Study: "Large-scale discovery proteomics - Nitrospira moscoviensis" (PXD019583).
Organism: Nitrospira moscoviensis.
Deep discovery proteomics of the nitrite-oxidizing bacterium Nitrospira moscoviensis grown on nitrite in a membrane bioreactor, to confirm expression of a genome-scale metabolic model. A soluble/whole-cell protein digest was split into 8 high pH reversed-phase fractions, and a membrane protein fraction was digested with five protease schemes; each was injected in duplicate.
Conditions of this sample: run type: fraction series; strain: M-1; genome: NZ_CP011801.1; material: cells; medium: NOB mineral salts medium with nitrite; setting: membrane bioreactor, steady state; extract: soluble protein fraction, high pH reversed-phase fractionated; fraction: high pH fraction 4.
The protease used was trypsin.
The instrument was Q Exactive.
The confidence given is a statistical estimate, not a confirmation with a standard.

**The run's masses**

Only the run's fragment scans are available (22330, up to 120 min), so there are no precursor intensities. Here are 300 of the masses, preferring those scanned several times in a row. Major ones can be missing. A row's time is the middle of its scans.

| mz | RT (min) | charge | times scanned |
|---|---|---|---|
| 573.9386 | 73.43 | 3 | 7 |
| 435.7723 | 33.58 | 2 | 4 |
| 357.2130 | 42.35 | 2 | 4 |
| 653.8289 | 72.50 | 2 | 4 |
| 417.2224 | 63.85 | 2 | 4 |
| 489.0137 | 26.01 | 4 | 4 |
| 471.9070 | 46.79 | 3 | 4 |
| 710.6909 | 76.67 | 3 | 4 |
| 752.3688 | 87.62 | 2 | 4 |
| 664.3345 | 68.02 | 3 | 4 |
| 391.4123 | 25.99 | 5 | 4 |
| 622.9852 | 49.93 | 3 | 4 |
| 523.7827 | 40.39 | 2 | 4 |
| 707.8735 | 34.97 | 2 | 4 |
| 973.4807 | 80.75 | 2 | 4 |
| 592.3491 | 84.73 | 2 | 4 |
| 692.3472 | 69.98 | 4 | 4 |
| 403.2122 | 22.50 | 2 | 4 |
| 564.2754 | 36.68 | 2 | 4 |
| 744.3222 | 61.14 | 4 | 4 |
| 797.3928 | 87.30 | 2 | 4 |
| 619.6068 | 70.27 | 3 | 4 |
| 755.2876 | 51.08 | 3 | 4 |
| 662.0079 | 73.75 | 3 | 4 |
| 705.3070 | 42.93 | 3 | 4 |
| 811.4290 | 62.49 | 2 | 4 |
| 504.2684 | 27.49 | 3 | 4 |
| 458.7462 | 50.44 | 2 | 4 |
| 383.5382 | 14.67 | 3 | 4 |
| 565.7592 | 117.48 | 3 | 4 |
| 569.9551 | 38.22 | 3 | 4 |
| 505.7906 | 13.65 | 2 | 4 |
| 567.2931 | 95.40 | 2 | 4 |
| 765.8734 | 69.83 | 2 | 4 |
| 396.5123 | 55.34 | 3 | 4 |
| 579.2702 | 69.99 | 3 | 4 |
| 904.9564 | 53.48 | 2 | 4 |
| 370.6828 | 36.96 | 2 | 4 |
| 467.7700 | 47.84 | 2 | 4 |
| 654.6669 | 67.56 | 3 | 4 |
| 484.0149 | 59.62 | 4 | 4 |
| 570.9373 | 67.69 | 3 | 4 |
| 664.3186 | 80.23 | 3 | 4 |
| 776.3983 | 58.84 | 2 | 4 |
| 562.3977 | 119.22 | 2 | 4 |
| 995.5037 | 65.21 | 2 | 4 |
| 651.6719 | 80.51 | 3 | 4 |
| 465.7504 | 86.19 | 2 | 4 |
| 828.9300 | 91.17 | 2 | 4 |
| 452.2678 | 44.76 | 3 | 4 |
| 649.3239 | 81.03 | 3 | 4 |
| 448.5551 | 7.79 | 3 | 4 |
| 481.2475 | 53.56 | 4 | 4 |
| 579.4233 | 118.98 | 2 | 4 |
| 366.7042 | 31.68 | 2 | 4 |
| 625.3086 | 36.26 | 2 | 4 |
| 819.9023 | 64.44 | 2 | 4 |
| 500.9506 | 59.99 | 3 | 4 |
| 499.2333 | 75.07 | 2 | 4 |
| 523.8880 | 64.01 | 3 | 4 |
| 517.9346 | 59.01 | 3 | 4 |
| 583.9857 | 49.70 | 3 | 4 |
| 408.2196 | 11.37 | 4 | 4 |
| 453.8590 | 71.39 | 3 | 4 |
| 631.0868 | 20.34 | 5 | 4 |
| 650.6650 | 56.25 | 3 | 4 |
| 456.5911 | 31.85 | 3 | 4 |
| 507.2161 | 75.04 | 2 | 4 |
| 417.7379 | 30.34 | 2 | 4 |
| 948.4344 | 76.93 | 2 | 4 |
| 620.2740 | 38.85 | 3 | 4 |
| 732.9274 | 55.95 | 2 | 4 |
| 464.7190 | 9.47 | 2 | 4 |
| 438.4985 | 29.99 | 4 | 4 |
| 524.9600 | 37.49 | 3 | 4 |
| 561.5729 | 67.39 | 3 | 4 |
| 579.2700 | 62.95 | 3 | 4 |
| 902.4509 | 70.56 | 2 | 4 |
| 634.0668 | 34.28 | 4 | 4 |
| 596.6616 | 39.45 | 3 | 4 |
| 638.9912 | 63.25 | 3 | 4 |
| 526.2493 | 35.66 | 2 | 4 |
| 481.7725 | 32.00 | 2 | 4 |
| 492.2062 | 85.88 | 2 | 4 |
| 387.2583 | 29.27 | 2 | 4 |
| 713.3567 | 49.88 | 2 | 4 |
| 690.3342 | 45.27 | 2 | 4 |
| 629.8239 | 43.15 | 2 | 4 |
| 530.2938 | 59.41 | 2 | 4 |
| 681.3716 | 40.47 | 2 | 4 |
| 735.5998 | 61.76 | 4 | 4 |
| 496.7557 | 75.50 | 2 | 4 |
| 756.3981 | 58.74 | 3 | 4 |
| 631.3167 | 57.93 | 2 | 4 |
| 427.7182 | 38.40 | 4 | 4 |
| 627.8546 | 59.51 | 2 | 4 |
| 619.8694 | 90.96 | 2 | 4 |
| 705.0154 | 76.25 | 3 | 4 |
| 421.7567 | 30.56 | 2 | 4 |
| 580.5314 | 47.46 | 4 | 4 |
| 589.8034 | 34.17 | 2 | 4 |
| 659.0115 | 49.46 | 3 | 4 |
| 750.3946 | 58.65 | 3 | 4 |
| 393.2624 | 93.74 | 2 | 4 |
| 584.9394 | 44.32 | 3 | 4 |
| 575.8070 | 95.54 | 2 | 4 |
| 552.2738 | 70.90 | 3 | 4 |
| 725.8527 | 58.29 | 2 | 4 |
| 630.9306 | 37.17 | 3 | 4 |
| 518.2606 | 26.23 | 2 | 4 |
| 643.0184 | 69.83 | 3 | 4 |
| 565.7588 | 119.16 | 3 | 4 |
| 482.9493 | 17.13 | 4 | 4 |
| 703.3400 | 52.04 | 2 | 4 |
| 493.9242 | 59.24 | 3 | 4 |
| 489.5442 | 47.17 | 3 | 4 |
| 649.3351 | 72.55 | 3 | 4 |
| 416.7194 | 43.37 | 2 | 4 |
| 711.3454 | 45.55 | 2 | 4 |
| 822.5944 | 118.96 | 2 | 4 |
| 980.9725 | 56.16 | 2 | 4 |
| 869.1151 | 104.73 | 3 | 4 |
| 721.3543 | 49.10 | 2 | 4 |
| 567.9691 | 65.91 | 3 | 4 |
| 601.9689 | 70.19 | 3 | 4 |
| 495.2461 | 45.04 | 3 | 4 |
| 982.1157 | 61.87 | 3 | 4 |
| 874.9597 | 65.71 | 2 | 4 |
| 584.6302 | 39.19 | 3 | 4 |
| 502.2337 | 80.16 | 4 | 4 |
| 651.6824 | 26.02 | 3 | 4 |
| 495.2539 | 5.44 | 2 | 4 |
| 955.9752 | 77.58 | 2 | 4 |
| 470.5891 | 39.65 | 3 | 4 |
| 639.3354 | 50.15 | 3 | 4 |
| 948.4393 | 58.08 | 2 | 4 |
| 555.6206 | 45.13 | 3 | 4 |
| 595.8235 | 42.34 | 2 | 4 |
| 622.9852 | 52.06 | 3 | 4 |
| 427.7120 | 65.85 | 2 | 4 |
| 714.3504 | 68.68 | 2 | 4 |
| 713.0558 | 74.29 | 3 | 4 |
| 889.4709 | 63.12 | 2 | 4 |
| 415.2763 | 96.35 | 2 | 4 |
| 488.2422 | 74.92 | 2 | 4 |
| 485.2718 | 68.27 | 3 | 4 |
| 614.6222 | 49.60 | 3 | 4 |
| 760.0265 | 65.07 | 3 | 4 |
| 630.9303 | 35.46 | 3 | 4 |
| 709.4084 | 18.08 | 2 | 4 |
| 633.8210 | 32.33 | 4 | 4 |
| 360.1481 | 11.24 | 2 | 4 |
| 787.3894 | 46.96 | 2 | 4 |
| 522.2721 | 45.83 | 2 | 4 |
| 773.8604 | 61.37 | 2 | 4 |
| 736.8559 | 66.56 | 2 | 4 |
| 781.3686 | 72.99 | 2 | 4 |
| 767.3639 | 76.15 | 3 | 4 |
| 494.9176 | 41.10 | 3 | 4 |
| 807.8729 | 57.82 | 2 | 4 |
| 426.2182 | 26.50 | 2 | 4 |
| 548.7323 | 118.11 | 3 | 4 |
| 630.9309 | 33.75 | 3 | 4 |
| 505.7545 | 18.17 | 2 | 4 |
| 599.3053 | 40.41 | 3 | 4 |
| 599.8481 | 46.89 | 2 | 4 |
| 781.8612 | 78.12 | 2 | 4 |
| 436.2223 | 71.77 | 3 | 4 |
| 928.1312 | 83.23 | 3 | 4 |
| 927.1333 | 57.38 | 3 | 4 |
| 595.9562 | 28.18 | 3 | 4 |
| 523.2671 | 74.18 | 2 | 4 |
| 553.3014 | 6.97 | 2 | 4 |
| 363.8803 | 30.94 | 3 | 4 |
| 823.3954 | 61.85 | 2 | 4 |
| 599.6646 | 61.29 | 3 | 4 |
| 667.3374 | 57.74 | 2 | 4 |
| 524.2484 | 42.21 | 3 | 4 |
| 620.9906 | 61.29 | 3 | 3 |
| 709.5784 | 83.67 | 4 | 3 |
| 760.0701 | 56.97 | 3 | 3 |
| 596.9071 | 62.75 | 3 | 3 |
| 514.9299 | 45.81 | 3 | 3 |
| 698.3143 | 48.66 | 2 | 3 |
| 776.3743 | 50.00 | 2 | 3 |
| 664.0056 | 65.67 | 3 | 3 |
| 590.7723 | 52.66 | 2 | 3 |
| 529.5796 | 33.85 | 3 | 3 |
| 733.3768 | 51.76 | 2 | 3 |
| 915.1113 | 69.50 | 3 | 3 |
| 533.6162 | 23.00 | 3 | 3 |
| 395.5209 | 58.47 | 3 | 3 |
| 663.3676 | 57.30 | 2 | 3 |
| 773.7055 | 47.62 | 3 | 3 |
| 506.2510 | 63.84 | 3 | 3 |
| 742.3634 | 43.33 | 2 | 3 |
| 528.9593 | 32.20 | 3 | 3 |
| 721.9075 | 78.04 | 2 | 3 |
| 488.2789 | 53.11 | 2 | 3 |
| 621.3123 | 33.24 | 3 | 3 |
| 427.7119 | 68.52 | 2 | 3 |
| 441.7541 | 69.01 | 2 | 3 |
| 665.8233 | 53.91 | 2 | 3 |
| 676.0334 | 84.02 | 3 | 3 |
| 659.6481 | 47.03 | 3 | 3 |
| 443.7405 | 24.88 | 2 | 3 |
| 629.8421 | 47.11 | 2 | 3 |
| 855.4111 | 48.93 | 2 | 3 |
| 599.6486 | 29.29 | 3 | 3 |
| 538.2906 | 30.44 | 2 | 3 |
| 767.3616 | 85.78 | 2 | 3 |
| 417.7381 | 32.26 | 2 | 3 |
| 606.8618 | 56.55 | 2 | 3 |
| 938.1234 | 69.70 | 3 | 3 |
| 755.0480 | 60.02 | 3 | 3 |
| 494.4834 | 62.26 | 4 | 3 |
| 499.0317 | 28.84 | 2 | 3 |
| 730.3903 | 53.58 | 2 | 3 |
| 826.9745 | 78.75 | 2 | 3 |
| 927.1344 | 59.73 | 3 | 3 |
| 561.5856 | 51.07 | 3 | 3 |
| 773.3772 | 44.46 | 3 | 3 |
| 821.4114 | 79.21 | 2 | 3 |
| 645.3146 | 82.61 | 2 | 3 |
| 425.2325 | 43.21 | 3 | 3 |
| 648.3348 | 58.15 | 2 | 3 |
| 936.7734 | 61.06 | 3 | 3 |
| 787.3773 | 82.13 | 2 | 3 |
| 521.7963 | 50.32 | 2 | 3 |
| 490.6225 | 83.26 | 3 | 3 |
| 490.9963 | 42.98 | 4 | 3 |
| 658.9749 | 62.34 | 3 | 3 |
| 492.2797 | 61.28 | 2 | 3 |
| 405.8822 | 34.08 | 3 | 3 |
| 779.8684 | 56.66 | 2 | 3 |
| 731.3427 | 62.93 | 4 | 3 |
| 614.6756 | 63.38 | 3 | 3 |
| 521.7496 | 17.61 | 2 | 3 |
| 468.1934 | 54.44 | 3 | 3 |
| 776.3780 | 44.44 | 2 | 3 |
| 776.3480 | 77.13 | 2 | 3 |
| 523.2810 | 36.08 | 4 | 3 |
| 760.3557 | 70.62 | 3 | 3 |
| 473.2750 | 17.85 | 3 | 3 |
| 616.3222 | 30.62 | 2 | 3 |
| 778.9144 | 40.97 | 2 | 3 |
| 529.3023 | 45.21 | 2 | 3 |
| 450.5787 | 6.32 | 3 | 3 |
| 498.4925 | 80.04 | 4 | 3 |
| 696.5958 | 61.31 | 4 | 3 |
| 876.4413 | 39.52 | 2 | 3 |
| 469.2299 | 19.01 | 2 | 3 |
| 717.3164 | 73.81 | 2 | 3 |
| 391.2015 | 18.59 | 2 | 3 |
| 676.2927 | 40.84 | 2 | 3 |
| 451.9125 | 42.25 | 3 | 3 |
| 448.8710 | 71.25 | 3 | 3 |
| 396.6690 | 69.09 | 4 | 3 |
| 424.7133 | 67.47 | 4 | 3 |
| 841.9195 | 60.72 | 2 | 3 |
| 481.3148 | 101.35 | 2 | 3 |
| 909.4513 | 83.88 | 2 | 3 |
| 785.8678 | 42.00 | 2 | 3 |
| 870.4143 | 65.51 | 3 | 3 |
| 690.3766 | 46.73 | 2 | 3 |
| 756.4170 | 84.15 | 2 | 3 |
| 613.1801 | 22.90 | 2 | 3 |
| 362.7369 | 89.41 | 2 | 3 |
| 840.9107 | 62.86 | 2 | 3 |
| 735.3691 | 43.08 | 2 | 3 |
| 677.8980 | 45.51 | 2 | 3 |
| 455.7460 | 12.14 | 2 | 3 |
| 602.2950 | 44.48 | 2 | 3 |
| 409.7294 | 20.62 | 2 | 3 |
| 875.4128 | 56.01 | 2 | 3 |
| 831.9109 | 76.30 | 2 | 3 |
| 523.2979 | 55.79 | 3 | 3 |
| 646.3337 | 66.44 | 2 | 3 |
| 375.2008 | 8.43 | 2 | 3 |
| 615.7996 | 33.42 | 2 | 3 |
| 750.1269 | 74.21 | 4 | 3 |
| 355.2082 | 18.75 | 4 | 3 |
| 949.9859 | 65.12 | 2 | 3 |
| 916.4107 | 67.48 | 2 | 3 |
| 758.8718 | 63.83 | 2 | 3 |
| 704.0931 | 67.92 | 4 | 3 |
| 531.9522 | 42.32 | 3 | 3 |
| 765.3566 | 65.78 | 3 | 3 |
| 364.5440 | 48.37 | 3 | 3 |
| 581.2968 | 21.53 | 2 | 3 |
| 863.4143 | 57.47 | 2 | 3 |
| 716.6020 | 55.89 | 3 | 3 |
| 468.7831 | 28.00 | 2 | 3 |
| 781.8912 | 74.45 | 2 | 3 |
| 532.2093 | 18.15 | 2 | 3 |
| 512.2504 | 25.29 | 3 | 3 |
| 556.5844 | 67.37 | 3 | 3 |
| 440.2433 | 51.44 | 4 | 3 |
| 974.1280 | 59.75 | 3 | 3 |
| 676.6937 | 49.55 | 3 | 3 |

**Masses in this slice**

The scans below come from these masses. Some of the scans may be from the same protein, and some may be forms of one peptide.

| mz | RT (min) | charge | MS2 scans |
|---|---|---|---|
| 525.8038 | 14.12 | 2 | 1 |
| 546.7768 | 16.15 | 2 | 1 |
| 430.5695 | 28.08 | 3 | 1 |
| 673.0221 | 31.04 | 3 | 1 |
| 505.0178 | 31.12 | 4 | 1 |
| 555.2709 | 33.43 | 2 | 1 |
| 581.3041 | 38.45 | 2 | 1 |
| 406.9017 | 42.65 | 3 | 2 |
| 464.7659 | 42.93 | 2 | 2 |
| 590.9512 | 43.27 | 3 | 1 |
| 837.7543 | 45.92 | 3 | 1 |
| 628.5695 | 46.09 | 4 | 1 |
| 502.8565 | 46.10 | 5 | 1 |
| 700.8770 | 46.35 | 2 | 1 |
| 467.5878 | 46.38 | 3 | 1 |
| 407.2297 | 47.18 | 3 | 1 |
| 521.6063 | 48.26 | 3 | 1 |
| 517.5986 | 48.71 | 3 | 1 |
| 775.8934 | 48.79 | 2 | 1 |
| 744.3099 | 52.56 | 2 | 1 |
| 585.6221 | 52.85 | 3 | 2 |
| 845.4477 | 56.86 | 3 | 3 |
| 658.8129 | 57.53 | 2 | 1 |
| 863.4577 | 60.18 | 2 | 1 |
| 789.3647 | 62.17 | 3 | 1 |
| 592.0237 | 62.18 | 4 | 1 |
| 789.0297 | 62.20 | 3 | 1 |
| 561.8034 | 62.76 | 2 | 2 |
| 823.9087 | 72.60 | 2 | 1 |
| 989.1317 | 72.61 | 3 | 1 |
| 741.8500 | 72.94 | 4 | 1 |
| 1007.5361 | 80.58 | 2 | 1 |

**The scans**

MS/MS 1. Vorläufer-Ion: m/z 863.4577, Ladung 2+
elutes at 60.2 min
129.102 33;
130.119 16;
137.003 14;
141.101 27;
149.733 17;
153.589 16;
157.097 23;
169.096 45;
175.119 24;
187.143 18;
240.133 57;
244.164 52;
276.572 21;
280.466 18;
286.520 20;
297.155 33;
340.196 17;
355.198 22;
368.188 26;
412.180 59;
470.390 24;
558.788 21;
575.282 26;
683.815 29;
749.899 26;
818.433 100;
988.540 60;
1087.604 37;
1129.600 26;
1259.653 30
Fragment assignments: 244.164 (y2 +PK), 818.433 (y7), 988.540 (y9 +GL), 1087.604 (y10 +V), 1259.653 (y12 +GD), 749.899 (y15 2+ +PAA), 157.097 (b2 +VG), 355.198 (y3-NH3), 129.102 (a2), 141.101 (internal AP-CO), 169.096 (internal AP), 240.133 (internal APA), 297.155 (internal GAPA), 412.180 (internal PAAGD), 575.282 (internal PVSYQ)
Top hit: VGAPAAGDVGLPVSYQPK (high, 90%)

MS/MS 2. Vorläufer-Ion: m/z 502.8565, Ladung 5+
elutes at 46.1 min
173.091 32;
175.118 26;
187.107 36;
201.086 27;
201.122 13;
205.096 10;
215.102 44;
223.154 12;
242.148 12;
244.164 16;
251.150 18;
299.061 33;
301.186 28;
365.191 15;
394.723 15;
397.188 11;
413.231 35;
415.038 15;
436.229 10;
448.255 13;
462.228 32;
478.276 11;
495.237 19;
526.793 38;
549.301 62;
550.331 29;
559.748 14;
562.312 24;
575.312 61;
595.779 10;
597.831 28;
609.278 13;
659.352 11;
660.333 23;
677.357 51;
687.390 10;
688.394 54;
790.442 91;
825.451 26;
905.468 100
Fragment assignments: 175.118 (y1 +R), 462.228 (y4 +GTE), 575.312 (y5 +L), 688.394 (y6 +I), 825.451 (y7 +H), 413.231 (y7 2+), 526.793 (y10 2+ +GGL), 562.312 (y11 2+ +A), 597.831 (y12 2+ +A), 201.086 (b2 +AE), 609.278 (b10 2+), 173.091 (a2), 242.148 (internal VAA), 365.191 (internal GGLH)
Top hit: AEC(+57.02)EKDKQEVVAAGGLHILGTER (very high, 99%)
Further peaks fit a co-eluting peptide: VDLQTFGPK/2 at m/z 502.77, with 215.102 (b2), 244.164 (y2), 301.186 (y3), 448.255 (y4), 549.301 (y5), 677.357 (y6), 790.442 (y7), 905.468 (y8)

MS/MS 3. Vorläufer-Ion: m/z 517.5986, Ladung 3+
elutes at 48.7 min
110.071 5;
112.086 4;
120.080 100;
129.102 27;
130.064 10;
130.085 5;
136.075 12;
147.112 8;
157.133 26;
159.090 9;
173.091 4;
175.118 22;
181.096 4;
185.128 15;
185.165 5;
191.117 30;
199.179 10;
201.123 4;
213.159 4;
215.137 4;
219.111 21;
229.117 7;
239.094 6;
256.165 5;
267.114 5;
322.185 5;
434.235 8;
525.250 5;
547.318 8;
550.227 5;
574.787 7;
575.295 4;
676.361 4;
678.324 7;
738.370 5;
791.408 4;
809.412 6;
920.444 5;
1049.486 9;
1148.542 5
Fragment assignments: 147.112 (y1 +K), 550.227 (y4 +EC(+57.02)N), 678.324 (y5 +K), 791.408 (y6 +I), 920.444 (y7 +E), 1049.486 (y8 +E), 525.250 (y8 2+), 1148.542 (y9 +V), 574.787 (y9 2+), 219.111 (b2 +FA), 129.102 (y1-H2O), 130.085 (y1-NH3), 191.117 (a2), 157.133 (internal AI-CO), 185.128 (internal AI), 185.165 (internal IV-CO), 201.123 (internal VE-CO), 213.159 (internal IV), 229.117 (internal VE), 256.165 (internal AAI), 120.080 (immonium F)
Top hit: FAAIVEEIKEC(+57.02)NK (very high, 99%)

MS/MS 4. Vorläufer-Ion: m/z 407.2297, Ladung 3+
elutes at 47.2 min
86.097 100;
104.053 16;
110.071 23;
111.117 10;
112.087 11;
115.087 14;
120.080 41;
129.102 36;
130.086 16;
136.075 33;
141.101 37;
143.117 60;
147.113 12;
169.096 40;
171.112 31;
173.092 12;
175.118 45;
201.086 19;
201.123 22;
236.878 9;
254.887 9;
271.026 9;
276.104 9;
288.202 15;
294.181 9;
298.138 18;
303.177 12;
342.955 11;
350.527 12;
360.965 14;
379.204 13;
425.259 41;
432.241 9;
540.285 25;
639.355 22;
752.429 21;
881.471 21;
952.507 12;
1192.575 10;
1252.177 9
Fragment assignments: 175.118 (y1 +R), 288.202 (y2 +L), 425.259 (y3 +H), 540.285 (y4 +N(+0.98)), 639.355 (y5 +V), 752.429 (y6 +I), 881.471 (y7 +E), 952.507 (y8 +A), 350.527 (y9 3+ +P), 171.112 (b2 +VA), 432.241 (y7-H2O 2+), 143.117 (a2), 141.101 (internal AP-CO), 169.096 (internal AP), 173.092 (internal AE-CO), 201.086 (internal AE), 298.138 (internal PAE), 86.097 (immonium L/I), 110.071 (immonium H), 112.087 (immonium R-NH3)
Top hit: VAPAEIVN(+0.98)HLR (very high, 99%)

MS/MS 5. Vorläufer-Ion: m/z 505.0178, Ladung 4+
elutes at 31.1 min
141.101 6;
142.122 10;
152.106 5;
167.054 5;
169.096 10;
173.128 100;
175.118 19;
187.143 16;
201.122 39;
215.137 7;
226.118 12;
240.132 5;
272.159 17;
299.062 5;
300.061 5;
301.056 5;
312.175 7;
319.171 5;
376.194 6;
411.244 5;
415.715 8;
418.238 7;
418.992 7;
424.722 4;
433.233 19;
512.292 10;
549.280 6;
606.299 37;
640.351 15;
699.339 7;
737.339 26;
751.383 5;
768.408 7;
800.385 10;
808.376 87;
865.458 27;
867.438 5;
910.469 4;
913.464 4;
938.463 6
Fragment assignments: 175.118 (y1 +R), 312.175 (y2 +H), 411.244 (y3 +V), 512.292 (y4 +T), 640.351 (y5 +Q), 768.408 (y6 +Q), 865.458 (y7 +P), 433.233 (y7 2+), 215.137 (b2 +LT), 913.464 (b8), 751.383 (y6-NH3), 376.194 (y6-NH3 2+), 424.722 (y7-NH3 2+), 187.143 (a2), 240.132 (internal PAA)
Top hit: LTLNRGEEPAAPQQTVHR (very high, 99%)
Further peaks fit a co-eluting peptide: TVAMGMVGSR/2 at m/z 504.75, with 201.122 (b2), 272.159 (b3), 319.171 (y3), 418.238 (y4), 549.280 (y5), 606.299 (y6), 737.339 (y7), 808.376 (y8)

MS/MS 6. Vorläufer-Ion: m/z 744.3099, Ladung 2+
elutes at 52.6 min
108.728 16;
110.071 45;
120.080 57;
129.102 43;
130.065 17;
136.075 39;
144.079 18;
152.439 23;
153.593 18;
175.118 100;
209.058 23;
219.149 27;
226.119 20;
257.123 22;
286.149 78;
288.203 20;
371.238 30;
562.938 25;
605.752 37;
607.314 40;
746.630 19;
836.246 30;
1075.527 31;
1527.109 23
Fragment assignments: none
Top hit: not identified

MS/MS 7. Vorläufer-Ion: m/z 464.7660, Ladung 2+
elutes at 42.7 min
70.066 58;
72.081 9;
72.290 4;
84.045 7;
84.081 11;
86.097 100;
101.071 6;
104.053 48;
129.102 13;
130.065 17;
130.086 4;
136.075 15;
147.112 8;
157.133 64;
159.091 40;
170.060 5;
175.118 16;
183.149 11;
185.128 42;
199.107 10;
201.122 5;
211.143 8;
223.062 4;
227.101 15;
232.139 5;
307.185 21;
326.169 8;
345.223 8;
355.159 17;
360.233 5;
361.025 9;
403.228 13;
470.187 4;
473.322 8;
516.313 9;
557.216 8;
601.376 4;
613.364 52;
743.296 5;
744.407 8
Fragment assignments: 175.118 (y1 +R), 403.228 (y3 +VE), 516.313 (y4 +I), 613.364 (y5 +P), 307.185 (y5 2+), 744.407 (y6 +M), 185.128 (b2 +AL), 157.133 (a2), 183.149 (internal PI-CO), 211.143 (internal PI), 70.066 (immonium P), 72.081 (immonium V), 84.045 (immonium E-H2O), 86.097 (immonium L/I), 104.053 (immonium M)
Top hit: ALMPIVER (very high, 99%)

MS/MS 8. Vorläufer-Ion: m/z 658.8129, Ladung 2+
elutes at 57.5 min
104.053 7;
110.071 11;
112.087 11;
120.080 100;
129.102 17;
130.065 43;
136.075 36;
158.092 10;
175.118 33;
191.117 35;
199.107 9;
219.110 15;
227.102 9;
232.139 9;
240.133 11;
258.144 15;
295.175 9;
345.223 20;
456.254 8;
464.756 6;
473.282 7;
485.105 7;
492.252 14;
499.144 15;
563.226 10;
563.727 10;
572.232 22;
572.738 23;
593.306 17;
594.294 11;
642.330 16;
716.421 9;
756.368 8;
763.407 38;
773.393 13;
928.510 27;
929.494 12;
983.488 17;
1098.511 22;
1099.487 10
Fragment assignments: 175.118 (y1 +R), 492.252 (y4 +GPY), 593.306 (y5 +T), 763.407 (y7 +GL), 983.488 (y9 +GY), 1098.511 (y10 +D), 219.110 (b2 +FA), 158.092 (y1-NH3), 191.117 (a2), 112.087 (immonium R-NH3), 120.080 (immonium F), 136.075 (immonium Y)
Top hit: FADGYGLTGPYR (very high, 99%)

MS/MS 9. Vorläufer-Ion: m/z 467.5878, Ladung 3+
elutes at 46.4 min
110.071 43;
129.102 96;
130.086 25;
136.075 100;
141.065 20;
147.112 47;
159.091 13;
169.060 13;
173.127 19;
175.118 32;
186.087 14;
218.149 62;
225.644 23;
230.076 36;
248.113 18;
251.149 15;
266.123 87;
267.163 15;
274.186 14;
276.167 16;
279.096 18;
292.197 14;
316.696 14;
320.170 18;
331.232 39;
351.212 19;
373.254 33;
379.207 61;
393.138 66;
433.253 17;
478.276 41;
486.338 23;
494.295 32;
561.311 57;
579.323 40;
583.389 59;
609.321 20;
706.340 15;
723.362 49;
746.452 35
Fragment assignments: 147.112 (y1 +K), 218.149 (y2 +A), 331.232 (y3 +L), 494.295 (y4 +Y), 609.321 (y5 +D), 723.362 (y6 +N), 266.123 (b3 +GAH), 379.207 (b4 +L), 478.276 (b5 +V), 579.323 (b6 +T), 129.102 (y1-H2O), 130.086 (y1-NH3), 706.340 (y6-NH3), 248.113 (b3-H2O), 561.311 (b6-H2O), 351.212 (a4), 230.076 (internal ND), 251.149 (internal HL), 279.096 (internal DY), 393.138 (internal NDY), 110.071 (immonium H), 136.075 (immonium Y)
Top hit: GAHLVTVNDYLAK (very high, 99%)
Further peaks fit a co-eluting peptide: ANDDLKYPLVVR/3 at m/z 468.26, with 175.118 (y1), 186.087 (b2), 274.186 (y2), 373.254 (y3), 486.338 (y4), 583.389 (y5), 746.452 (y6)

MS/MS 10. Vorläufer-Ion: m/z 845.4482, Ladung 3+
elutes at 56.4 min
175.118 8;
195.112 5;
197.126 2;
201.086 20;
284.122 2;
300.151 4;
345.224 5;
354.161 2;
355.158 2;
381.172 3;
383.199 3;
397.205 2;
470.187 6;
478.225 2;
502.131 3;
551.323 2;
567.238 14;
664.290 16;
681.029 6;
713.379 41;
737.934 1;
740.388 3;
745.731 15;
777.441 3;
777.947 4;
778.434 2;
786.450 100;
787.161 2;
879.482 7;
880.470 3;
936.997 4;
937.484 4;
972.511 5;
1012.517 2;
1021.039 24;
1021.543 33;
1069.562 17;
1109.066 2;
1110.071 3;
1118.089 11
Fragment assignments: 175.118 (y1 +R), 786.450 (y15 2+), 879.482 (y17 2+ +AD), 936.997 (y18 2+ +D), 972.511 (y19 2+ +A), 1021.039 (y20 2+ +P), 1069.562 (y21 2+ +P), 1118.089 (y22 2+ +P), 745.731 (y22 3+), 201.086 (b2 +AE), 300.151 (b3 +V), 397.205 (b4 +P), 383.199 (y3-NH3), 777.441 (y15-H2O 2+), 1012.517 (y20-NH3 2+), 937.484 (b19-H2O 2+), 195.112 (internal PP), 197.126 (internal VP), 284.122 (internal PAD), 355.158 (internal PADA), 381.172 (internal PPAD), 470.187 (internal PADAD), 478.225 (internal PPPAD), 551.323 (internal PSPLR), 567.238 (internal PPADAD), 777.947 (y15-H2O 2+ isotope), 1021.543 (y20 2+ isotope)
Top hit: AEVPPPADADPSPLRPLAPAATPQR (high, 90%)

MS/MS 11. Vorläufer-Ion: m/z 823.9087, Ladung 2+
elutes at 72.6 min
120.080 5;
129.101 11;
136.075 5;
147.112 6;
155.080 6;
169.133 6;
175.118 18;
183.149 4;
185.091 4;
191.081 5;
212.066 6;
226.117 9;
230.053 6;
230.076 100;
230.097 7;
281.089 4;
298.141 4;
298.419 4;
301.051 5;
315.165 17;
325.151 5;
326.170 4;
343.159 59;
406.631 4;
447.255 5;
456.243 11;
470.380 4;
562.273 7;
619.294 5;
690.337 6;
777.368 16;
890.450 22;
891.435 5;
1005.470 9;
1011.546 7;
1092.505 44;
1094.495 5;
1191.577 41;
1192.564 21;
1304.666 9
Fragment assignments: 175.118 (y1 +R), 562.273 (y4 +C(+57.02)VQ), 690.337 (y5 +Q), 777.368 (y6 +S), 890.450 (y7 +L), 1005.470 (y8 +D), 1092.505 (y9 +S), 1191.577 (y10 +V), 1304.666 (y11 +I), 230.076 (b2 +DN), 343.159 (b3 +L), 456.243 (b4 +I), 212.066 (b2-H2O), 325.151 (b3-H2O), 315.165 (a3)
Top hit: DNLIVSDLSQC(+57.02)VQR (very high, 99%)

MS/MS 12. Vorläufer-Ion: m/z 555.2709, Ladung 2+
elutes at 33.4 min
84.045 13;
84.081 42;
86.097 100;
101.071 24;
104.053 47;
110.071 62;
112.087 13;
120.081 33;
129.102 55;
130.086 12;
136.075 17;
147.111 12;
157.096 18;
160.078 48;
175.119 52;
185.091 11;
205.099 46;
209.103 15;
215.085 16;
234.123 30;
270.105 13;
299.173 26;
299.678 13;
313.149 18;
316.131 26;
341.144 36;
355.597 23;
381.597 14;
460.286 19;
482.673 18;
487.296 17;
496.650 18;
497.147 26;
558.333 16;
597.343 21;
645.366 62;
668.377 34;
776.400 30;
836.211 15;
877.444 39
Fragment assignments: 175.119 (y1 +R), 487.296 (y4 +AQL), 558.333 (y5 +A), 645.366 (y6 +S), 776.400 (y7 +M), 877.444 (y8 +T), 215.085 (b2-H2O), 316.131 (b3-H2O), 205.099 (a2), 84.045 (immonium Q-NH3), 86.097 (immonium L/I), 101.071 (immonium Q), 104.053 (immonium M), 112.087 (immonium R-NH3)
Top hit: MTTMSAAQLR (very high, 99%)

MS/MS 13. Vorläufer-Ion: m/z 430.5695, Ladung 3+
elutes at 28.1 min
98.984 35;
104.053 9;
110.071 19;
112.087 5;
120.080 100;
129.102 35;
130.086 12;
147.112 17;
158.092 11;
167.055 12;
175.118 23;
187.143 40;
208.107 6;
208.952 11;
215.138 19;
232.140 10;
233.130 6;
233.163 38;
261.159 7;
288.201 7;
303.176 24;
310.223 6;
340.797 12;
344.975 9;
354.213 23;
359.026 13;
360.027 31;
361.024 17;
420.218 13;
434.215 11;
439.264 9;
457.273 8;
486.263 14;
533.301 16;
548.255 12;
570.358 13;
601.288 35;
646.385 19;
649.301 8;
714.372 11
Fragment assignments: 175.118 (y1 +R), 232.140 (y2 +G), 303.176 (y3 +A), 434.215 (y4 +M), 548.255 (y5 +N), 649.301 (y6 +T), 457.273 (b5), 570.358 (b6 +I), 158.092 (y1-NH3), 120.080 (b3-H2O 2+), 439.264 (b5-H2O), 104.053 (immonium M), 112.087 (immonium R-NH3)
Top hit: KGAVTIATNMAGR (very high, 99%)

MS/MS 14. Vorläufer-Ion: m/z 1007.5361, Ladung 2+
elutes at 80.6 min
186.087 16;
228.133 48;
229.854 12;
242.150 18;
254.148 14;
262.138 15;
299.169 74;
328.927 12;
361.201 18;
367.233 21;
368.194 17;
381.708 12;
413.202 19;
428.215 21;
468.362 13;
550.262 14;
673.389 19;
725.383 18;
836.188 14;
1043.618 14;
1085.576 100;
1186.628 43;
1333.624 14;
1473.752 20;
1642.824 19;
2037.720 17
Fragment assignments: 262.138 (y2 +DK), 361.201 (y3 +V), 673.389 (y6 +QAL), 1085.576 (y10), 1186.628 (y11 +T), 1473.752 (y14 +SSL), 228.133 (b2 +IN), 299.169 (b3 +A), 186.087 (internal NA), 413.202 (internal PLSD)
Top hit: INALESSLTPLSDQALVDK (high, 90%)

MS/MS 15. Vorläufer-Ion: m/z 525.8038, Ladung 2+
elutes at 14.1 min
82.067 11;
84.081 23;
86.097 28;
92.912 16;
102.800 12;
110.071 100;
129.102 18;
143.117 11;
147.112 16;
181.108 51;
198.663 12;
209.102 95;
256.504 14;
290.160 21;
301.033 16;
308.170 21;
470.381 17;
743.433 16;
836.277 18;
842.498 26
Fragment assignments: 147.112 (y1 +K), 743.433 (y7), 842.498 (y8 +V), 209.102 (b2 +HA), 308.170 (b3 +V), 129.102 (y1-H2O), 290.160 (b3-H2O), 181.108 (a2), 84.081 (immonium K-NH3), 86.097 (immonium L/I), 110.071 (immonium H)
Top hit: HAVLAGQNLK (high, 90%)

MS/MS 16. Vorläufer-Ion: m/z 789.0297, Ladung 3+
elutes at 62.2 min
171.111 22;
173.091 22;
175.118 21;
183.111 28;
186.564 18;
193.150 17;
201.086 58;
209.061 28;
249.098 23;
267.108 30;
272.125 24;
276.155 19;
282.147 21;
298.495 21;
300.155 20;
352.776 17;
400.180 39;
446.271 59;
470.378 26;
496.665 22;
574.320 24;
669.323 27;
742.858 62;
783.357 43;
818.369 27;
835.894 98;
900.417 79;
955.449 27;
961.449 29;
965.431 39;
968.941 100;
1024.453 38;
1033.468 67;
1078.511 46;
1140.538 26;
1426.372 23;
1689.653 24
Fragment assignments: 175.118 (y1 +R), 446.271 (y4 +LTG), 955.449 (y9), 669.323 (y12 2+ +RPE), 742.858 (y13 2+ +F), 835.894 (y14 2+ +W), 900.417 (y15 2+ +E), 968.941 (y16 2+ +H), 1033.468 (y17 2+ +E), 201.086 (b2 +EA), 300.155 (b3 +V), 1024.453 (y17-H2O 2+), 282.147 (b3-H2O), 173.091 (a2), 783.357 (precursor-NH3 3+), 171.111 (internal AV), 249.098 (internal EH-H2O), 267.108 (internal EH)
Top hit: EAVEHEWFRPEGYSSDLTGR (very high, 99%)

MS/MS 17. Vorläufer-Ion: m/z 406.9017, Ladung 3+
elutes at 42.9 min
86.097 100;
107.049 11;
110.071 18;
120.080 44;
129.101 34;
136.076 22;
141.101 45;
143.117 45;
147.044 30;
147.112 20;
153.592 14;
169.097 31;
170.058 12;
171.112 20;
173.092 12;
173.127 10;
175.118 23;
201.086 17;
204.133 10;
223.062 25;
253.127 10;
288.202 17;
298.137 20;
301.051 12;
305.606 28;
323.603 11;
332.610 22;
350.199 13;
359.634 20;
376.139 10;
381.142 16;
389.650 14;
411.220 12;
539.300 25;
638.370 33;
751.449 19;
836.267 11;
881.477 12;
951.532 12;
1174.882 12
Relative to scan 4, the neutral mass is about 0.98 Da lighter. Shared peaks include that scan's b2, y1 and y2. Shifted by that mass, divided by the ion's charge: that scan's y4 to 539.300, y5 to 638.370, y6 to 751.449, y8 to 951.532, y9 3+ to 350.199.
Fragment assignments: 175.118 (y1 +R), 288.202 (y2 +L), 539.300 (y4 +NH), 638.370 (y5 +V), 751.449 (y6 +I), 951.532 (y8 +AE), 350.199 (y9 3+ +P), 171.112 (b2 +VA), 143.117 (a2), 298.137 (internal PAE), 411.220 (internal PAEI), 86.097 (immonium L/I), 110.071 (immonium H)
Top hit: VAPAEIVNHLR (very high, 99%)

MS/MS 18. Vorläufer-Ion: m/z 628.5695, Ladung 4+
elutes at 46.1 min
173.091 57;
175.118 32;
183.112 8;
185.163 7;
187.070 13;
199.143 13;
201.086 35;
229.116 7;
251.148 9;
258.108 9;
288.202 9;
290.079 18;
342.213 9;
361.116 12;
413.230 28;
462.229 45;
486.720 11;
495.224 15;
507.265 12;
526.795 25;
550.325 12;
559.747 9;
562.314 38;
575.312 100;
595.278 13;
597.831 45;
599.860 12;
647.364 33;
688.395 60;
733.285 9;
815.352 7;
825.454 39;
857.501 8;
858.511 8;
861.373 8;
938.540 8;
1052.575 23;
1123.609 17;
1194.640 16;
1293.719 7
Fragment assignments: 175.118 (y1 +R), 462.229 (y4 +GTE), 575.312 (y5 +L), 688.395 (y6 +I), 825.454 (y7 +H), 413.230 (y7 2+), 938.540 (y8 +L), 1052.575 (y10 +GG), 526.795 (y10 2+), 1123.609 (y11 +A), 562.314 (y11 2+), 597.831 (y12 2+ +A), 1293.719 (y13 +V), 647.364 (y13 2+), 201.086 (b2 +AE), 361.116 (b3 +C(+57.02)), 733.285 (b6 +EKD), 861.373 (b7 +K), 495.224 (b8 2+ +Q), 173.091 (a2), 199.143 (internal VV), 229.116 (internal EV), 251.148 (internal LH), 258.108 (internal QE), 290.079 (internal EC(+57.02))
Top hit: AEC(+57.02)EKDKQEVVAAGGLHILGTER as its M+1 isotope (very high, 99%)

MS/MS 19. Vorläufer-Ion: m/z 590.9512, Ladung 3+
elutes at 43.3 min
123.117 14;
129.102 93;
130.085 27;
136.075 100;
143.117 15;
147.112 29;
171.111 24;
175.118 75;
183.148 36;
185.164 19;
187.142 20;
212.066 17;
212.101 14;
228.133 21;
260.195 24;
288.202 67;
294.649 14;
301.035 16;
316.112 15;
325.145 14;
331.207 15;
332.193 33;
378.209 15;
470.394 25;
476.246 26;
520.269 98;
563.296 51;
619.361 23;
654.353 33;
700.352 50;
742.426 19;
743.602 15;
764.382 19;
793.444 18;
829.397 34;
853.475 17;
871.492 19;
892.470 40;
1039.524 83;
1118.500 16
Fragment assignments: 175.118 (y1 +R), 563.296 (y5), 700.352 (y6 +H), 829.397 (y7 +E), 1039.524 (y9 +PI), 520.269 (y9 2+), 171.111 (b2 +LG), 143.117 (a2), 316.112 (internal EEG)
Top hit: LGM(+15.99)EEGVPIEHGMVTR (high, 90%)

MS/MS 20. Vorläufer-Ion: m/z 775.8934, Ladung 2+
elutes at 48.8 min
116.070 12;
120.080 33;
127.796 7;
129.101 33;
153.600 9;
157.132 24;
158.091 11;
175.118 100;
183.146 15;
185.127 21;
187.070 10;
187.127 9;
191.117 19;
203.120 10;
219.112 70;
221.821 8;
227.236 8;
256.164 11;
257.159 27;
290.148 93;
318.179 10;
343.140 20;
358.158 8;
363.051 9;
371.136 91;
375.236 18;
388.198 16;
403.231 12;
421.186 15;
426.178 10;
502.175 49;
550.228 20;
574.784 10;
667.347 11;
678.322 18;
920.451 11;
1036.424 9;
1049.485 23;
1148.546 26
The same neutral mass as scan 3, at another charge and at about the same time. Shared peaks include scan 3's b2, y4, y5, y7, y8, y9 and y9 2+.
Fragment assignments: 421.186 (y3 +C(+57.02)NK), 550.228 (y4 +E), 678.322 (y5 +K), 920.451 (y7 +EI), 1049.485 (y8 +E), 1148.546 (y9 +V), 574.784 (y9 2+), 219.112 (b2 +FA), 290.148 (b3 +A), 403.231 (b4 +I), 129.101 (y1-H2O), 191.117 (a2), 375.236 (a4), 256.164 (internal AAI), 358.158 (internal VEE), 120.080 (immonium F)
Top hit: FAAIVEEIKEC(+57.02)NK (very high, 99%)

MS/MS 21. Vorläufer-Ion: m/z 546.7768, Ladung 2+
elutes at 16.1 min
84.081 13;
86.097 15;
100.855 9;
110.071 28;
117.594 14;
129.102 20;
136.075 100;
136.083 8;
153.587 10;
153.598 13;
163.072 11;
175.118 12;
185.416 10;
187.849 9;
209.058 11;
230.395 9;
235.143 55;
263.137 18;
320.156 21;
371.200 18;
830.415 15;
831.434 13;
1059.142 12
Fragment assignments: 371.200 (y3 +HSK), 830.415 (y8), 263.137 (b2 +VY), 320.156 (b3 +G), 129.102 (y1-H2O), 235.143 (a2), 84.081 (immonium K-NH3), 110.071 (immonium H), 136.075 (immonium Y)
Top hit: VYGVMTAHSK (high, 90%)

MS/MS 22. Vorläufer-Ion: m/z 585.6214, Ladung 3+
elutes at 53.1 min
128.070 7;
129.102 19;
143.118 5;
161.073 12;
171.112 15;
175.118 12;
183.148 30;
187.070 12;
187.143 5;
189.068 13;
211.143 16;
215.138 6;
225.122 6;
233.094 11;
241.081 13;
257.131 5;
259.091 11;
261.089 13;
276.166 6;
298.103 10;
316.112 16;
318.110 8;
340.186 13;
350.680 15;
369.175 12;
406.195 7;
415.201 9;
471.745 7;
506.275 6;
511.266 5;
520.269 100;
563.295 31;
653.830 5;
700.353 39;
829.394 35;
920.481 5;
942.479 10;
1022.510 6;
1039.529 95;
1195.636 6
Relative to scan 19, the neutral mass is about 15.99 Da lighter. Shared peaks include scan 19's b2, y1, y5, y6, y7, y9 and y9 2+.
Fragment assignments: 175.118 (y1 +R), 276.166 (y2 +T), 506.275 (y4 +MV), 563.295 (y5 +G), 700.353 (y6 +H), 350.680 (y6 2+), 829.394 (y7 +E), 415.201 (y7 2+), 942.479 (y8 +I), 471.745 (y8 2+), 1039.529 (y9 +P), 520.269 (y9 2+), 171.112 (b2 +LG), 406.195 (y7-H2O 2+), 1022.510 (y9-NH3), 511.266 (y9-H2O 2+), 653.830 (y12-H2O 2+), 143.118 (a2), 161.073 (internal GM-CO), 183.148 (internal PI-CO), 187.070 (internal EG), 189.068 (internal GM), 211.143 (internal PI), 233.094 (internal ME-CO), 241.081 (internal EE-H2O), 259.091 (internal EE), 261.089 (internal ME), 298.103 (internal EEG-H2O), 316.112 (internal EEG), 318.110 (internal GME), 340.186 (internal PIE)
Top hit: LGMEEGVPIEHGMVTR (very high, 99%)

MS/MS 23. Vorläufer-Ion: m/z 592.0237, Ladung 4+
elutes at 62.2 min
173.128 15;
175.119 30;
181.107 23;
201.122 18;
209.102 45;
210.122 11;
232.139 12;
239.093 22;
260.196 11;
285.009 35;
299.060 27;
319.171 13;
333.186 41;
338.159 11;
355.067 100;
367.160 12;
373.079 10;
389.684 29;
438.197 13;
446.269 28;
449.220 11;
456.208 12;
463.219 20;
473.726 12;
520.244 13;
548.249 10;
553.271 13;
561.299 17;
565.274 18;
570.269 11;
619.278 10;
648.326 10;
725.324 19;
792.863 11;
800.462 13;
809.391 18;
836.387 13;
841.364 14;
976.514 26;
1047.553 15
Fragment assignments: 175.119 (y1 +R), 232.139 (y2 +G), 333.186 (y3 +T), 446.269 (y4 +L), 561.299 (y5 +D), 648.326 (y6 +S), 548.249 (b5-H2O), 725.324 (b12-H2O 2+)
Top hit: EAVEHEWFRPEGYSSDLTGR (high, 90%)

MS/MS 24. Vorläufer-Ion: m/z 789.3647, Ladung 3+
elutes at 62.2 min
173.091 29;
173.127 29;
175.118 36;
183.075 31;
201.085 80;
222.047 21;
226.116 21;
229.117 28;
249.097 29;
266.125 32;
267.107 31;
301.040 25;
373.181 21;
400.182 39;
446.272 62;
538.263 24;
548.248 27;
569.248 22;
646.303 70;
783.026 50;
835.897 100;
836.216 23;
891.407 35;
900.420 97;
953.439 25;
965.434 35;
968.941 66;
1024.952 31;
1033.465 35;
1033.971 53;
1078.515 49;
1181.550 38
Fragment assignments: 175.118 (y1 +R), 446.272 (y4 +LTG), 1181.550 (y11), 835.897 (y14 2+ +WFR), 900.420 (y15 2+ +E), 968.941 (y16 2+ +H), 1033.465 (y17 2+ +E), 201.085 (b2 +EA), 891.407 (y15-H2O 2+), 1024.952 (y17-NH3 2+), 183.075 (b2-H2O), 548.248 (b5-H2O), 173.091 (a2), 783.026 (precursor-H2O 3+), 229.117 (internal VE), 249.097 (internal EH-H2O), 267.107 (internal EH), 1033.971 (y17 2+ isotope)
Top hit: EAVEHEWFRPEGYSSDLTGR as its M+1 isotope (high, 90%)

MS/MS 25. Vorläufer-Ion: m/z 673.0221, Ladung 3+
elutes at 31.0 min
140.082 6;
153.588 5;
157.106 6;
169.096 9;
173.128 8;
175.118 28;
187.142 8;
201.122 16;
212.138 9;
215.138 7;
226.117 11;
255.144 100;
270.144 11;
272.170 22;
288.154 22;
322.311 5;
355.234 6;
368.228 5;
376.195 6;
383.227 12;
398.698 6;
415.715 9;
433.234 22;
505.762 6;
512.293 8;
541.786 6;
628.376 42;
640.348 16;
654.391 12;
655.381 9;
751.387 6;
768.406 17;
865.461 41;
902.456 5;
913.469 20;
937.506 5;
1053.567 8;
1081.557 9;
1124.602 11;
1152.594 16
Same neutral mass as scan 5, at another charge and at about the same time. Recurring here: scan 5's b2, b8, y1, y4, y5, y6, y7 and y7 2+.
Fragment assignments: 175.118 (y1 +R), 512.293 (y4 +TVH), 640.348 (y5 +Q), 768.406 (y6 +Q), 865.461 (y7 +P), 433.234 (y7 2+), 215.138 (b2 +LT), 655.381 (b6), 913.469 (b8 +EE), 505.762 (b9 2+ +P), 1081.557 (b10 +A), 1152.594 (b11 +A), 157.106 (y1-H2O), 751.387 (y6-NH3), 376.195 (y6-NH3 2+), 187.142 (a2), 1053.567 (a10), 1124.602 (a11)
Top hit: LTLNRGEEPAAPQQTVHR (very high, 99%)

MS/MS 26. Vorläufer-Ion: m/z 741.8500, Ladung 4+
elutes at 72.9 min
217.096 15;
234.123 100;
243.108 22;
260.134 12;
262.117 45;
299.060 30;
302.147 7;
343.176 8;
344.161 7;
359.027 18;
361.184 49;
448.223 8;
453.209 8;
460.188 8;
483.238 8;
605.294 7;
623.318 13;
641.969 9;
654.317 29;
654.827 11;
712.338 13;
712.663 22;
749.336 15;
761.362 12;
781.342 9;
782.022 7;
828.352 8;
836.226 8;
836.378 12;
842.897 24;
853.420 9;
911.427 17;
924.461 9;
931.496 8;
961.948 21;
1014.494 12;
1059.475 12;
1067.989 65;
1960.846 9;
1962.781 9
Fragment assignments: 623.318 (y5), 654.317 (y11 2+), 761.362 (y13 2+ +VD), 842.897 (y14 2+ +Y), 911.427 (y15 2+ +H), 961.948 (y16 2+ +T), 1067.989 (y18 2+ +PD), 262.117 (b2 +NF), 361.184 (b3 +V), 1059.475 (y18-NH3 2+), 343.176 (b3-H2O), 344.161 (b3-NH3), 234.123 (a2), 243.108 (internal NQ)
Top hit: NFVVGANQPDTHYVDANLDRDFSVDR (high, 90%)

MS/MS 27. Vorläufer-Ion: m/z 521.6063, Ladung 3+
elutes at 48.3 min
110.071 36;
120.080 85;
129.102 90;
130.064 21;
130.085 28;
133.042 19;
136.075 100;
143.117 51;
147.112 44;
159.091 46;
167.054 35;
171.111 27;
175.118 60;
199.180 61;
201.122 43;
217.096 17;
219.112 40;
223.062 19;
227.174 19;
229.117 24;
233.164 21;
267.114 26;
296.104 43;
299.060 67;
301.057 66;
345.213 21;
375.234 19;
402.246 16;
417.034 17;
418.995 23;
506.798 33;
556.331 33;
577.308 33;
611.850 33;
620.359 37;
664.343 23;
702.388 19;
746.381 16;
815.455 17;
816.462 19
Fragment assignments: 175.118 (y1 +R), 375.234 (y3 +SL), 506.798 (y9 2+), 556.331 (y10 2+ +V), 620.359 (y11 2+ +Q), 611.850 (y11-NH3 2+), 133.042 (a1), 296.104 (a2), 136.075 (immonium Y)
Top hit: C(+57.02)YQVGVIRPDSLR (high, 90%)

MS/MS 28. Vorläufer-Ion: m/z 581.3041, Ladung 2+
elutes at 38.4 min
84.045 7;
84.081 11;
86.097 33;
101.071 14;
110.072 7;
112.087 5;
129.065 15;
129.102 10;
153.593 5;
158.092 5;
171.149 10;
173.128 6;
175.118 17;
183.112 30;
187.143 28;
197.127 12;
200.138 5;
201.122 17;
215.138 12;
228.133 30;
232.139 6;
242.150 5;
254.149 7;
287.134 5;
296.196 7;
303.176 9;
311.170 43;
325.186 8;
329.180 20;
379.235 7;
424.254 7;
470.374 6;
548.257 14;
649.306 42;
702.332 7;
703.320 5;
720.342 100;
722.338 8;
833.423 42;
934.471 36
Relative to scan 13, the neutral mass is about 128.09 Da lighter. Recurring here: that scan's y1, y2, y3, y5 and y6. Moved by the same mass: that scan's b5 to 329.180 (b4 here).
Fragment assignments: 175.118 (y1 +R), 232.139 (y2 +G), 303.176 (y3 +A), 548.257 (y5 +NM), 649.306 (y6 +T), 720.342 (y7 +A), 833.423 (y8 +I), 934.471 (y9 +T), 129.065 (b2 +GA), 228.133 (b3 +V), 329.180 (b4 +T), 158.092 (y1-NH3), 702.332 (y7-H2O), 703.320 (y7-NH3), 311.170 (b4-H2O), 424.254 (b5-H2O), 101.071 (a2), 200.138 (a3), 173.128 (internal VT-CO), 183.112 (internal VT-H2O), 187.143 (internal TI-CO), 197.127 (internal TI-H2O), 201.122 (internal VT), 215.138 (internal TI), 287.134 (internal ATN), 86.097 (immonium L/I), 112.087 (immonium R-NH3)
Top hit: GAVTIATNMAGR (very high, 99%)

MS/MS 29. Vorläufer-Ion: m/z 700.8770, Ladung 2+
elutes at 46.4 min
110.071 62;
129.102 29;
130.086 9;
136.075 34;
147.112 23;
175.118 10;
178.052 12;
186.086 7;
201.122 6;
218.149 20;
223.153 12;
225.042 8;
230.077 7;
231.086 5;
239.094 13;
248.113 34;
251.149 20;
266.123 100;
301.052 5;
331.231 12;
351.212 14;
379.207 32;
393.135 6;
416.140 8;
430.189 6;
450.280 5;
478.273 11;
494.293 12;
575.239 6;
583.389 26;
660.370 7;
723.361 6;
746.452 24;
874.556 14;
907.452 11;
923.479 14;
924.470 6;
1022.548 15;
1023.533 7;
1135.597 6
The same neutral mass as scan 9, in a different charge state and at about the same time. Recurring here: that scan's b3, b4, b5, y1, y2, y3, y4 and y6.
Fragment assignments: 147.112 (y1 +K), 218.149 (y2 +A), 331.231 (y3 +L), 494.293 (y4 +Y), 723.361 (y6 +ND), 923.479 (y8 +TV), 1022.548 (y9 +V), 266.123 (b3 +GAH), 379.207 (b4 +L), 478.273 (b5 +V), 907.452 (b9), 129.102 (y1-H2O), 130.086 (y1-NH3), 201.122 (y2-NH3), 248.113 (b3-H2O), 660.370 (b7-H2O), 351.212 (a4), 450.280 (a5), 223.153 (internal HL-CO), 230.077 (internal ND), 251.149 (internal HL), 393.135 (internal NDY), 430.189 (internal TVND), 110.071 (immonium H), 136.075 (immonium Y)
Top hit: GAHLVTVNDYLAK (very high, 99%)

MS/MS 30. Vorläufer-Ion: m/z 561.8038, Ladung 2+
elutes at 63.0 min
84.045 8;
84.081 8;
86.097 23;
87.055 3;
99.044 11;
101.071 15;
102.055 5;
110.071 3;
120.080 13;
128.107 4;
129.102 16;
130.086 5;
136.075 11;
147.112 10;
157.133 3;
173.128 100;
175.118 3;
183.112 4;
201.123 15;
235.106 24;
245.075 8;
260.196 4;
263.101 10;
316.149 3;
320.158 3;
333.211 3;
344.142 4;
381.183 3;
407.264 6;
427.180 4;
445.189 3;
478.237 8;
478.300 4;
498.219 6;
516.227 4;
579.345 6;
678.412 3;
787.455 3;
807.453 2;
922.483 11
Fragment assignments: 147.112 (y1 +K), 260.196 (y2 +L), 407.264 (y3 +F), 478.300 (y4 +A), 579.345 (y5 +T), 678.412 (y6 +V), 807.453 (y7 +E), 922.483 (y8 +D), 201.123 (b2 +TV), 316.149 (b3 +D), 445.189 (b4 +E), 129.102 (y1-H2O), 130.086 (y1-NH3), 183.112 (b2-H2O), 427.180 (b4-H2O), 173.128 (a2), 245.075 (internal DE), 320.158 (internal TAF), 344.142 (internal VDE), 84.045 (immonium E-H2O), 84.081 (immonium K-NH3), 86.097 (immonium L/I), 102.055 (immonium E), 120.080 (immonium F)
Top hit: TVDEVTAFLK (very high, 99%)

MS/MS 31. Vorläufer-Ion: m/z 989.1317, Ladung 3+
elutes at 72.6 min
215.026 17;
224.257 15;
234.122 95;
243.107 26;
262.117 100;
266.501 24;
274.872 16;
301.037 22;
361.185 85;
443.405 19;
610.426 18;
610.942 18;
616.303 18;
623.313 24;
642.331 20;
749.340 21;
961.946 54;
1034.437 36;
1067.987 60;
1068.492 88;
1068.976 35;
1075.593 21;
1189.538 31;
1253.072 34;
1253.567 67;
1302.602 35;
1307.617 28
Fragment assignments: 623.313 (y5), 1307.617 (y11), 961.946 (y16 2+), 1067.987 (y18 2+ +PD), 1253.072 (y22 2+), 1302.602 (y23 2+ +V), 262.117 (b2 +NF), 361.185 (b3 +V), 234.122 (a2), 243.107 (internal NQ), 1068.492 (y18 2+ isotope), 1253.567 (y22 2+ isotope)
Top hit: NFVVGANQPDTHYVDANLDRDFSVDR as its M+1 isotope (high, 90%)

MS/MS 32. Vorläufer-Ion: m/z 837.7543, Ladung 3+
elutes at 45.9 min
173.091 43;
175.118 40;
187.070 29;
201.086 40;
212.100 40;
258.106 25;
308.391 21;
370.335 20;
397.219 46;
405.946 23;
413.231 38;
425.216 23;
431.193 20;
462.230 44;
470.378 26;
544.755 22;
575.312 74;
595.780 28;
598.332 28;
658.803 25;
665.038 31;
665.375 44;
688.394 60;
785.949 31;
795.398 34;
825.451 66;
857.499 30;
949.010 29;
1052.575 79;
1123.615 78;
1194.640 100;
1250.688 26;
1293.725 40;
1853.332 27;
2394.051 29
Fragment assignments: 175.118 (y1 +R), 462.230 (y4 +GTE), 575.312 (y5 +L), 688.394 (y6 +I), 825.451 (y7 +H), 413.231 (y7 2+), 1052.575 (y10 +GGL), 1123.615 (y11 +A), 1194.640 (y12 +A), 1293.725 (y13 +V), 201.086 (b2 +AE), 431.193 (b7 2+), 658.803 (b11 2+), 173.091 (a2), 258.106 (internal QE)
Top hit: AEC(+57.02)EKDKQEVVAAGGLHILGTER as its M+1 isotope (very high, 98%)

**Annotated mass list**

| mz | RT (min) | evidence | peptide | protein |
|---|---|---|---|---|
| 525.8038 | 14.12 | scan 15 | HAVLAGQNLK | secA |
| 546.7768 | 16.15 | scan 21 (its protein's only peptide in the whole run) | VYGVMTAHSK | histidine kinase (A0A0K2GFC2) (rests on one peptide) |
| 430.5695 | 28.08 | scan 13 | KGAVTIATNMAGR | secA |
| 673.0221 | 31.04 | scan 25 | LTLNRGEEPAAPQQTVHR | secA |
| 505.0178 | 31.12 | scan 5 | LTLNRGEEPAAPQQTVHR | secA |
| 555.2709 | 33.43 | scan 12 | MTTMSAAQLR | General secretion pathway protein C (A0A0K2GC34) |
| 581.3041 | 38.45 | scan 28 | GAVTIATNMAGR | secA |
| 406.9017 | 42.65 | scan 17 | VAPAEIVNHLR | proS |
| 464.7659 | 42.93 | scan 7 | ALMPIVER | secA |
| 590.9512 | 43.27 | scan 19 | LGM(+15.99)EEGVPIEHGMVTR | secA |
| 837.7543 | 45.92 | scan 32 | AEC(+57.02)EKDKQEVVAAGGLHILGTER as its M+1 isotope | secA |
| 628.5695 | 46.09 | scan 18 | AEC(+57.02)EKDKQEVVAAGGLHILGTER as its M+1 isotope | secA |
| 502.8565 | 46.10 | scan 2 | AEC(+57.02)EKDKQEVVAAGGLHILGTER | secA |
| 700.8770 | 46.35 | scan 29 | GAHLVTVNDYLAK | secA |
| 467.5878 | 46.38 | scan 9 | GAHLVTVNDYLAK | secA |
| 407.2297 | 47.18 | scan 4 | VAPAEIVN(+0.98)HLR | proS |
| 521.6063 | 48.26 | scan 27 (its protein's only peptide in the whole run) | C(+57.02)YQVGVIRPDSLR | Uncharacterized protein (A0A0K2G9D2) (rests on one peptide) |
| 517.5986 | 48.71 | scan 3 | FAAIVEEIKEC(+57.02)NK | secA |
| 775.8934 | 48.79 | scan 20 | FAAIVEEIKEC(+57.02)NK | secA |
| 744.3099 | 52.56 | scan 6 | unassigned | - |
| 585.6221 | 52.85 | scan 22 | LGMEEGVPIEHGMVTR | secA |
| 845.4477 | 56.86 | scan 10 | AEVPPPADADPSPLRPLAPAATPQR | proS |
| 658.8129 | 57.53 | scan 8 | FADGYGLTGPYR | Putative UDP-alpha-N-acetylglucosamine 3-alpha-N-acetyl-L-fucosaminyltransferase (A0A0K2GGZ6) |
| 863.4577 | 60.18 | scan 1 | VGAPAAGDVGLPVSYQPK | General secretion pathway protein C (A0A0K2GC34) |
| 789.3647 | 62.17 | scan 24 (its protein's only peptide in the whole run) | EAVEHEWFRPEGYSSDLTGR as its M+1 isotope | Response regulator, LuxR family (A0A0K2GED7) (rests on one peptide) |
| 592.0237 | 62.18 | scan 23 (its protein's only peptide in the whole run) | EAVEHEWFRPEGYSSDLTGR | Response regulator, LuxR family (A0A0K2GED7) (rests on one peptide) |
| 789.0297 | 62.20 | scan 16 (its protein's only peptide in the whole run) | EAVEHEWFRPEGYSSDLTGR | Response regulator, LuxR family (A0A0K2GED7) (rests on one peptide) |
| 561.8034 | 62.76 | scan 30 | TVDEVTAFLK | proS |
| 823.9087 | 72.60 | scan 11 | DNLIVSDLSQC(+57.02)VQR | secA |
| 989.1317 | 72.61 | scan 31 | NFVVGANQPDTHYVDANLDRDFSVDR as its M+1 isotope | proS |
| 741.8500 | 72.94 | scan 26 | NFVVGANQPDTHYVDANLDRDFSVDR | proS |
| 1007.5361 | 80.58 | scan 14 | INALESSLTPLSDQALVDK | secA |

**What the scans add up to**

- Scans 1 and 12: 2 peptides of General secretion pathway protein C (NITMOv2_2104, A0A0K2GC34). These scans cover residues 1-10 and 44-61 of its 297 residues.
- Scans 2, 3, 5, 7, 9, 11, 13, 14, 15, 18, 19, 20, 22, 25, 28, 29 and 32: 11 peptides of Protein translocase subunit SecA (secA, A0A0K2G7Q5). These scans cover residues 20-46, 125-137, 207-220, 436-448, 498-510, 548-570, 619-634, 673-682 and 865-882 of its 907 residues.
- Scans 4, 10, 17, 26, 30 and 31: 4 peptides of Proline--tRNA ligase (proS, A0A0K2GAC6). These scans cover residues 236-260, 262-271, 353-378 and 550-560 of its 567 residues.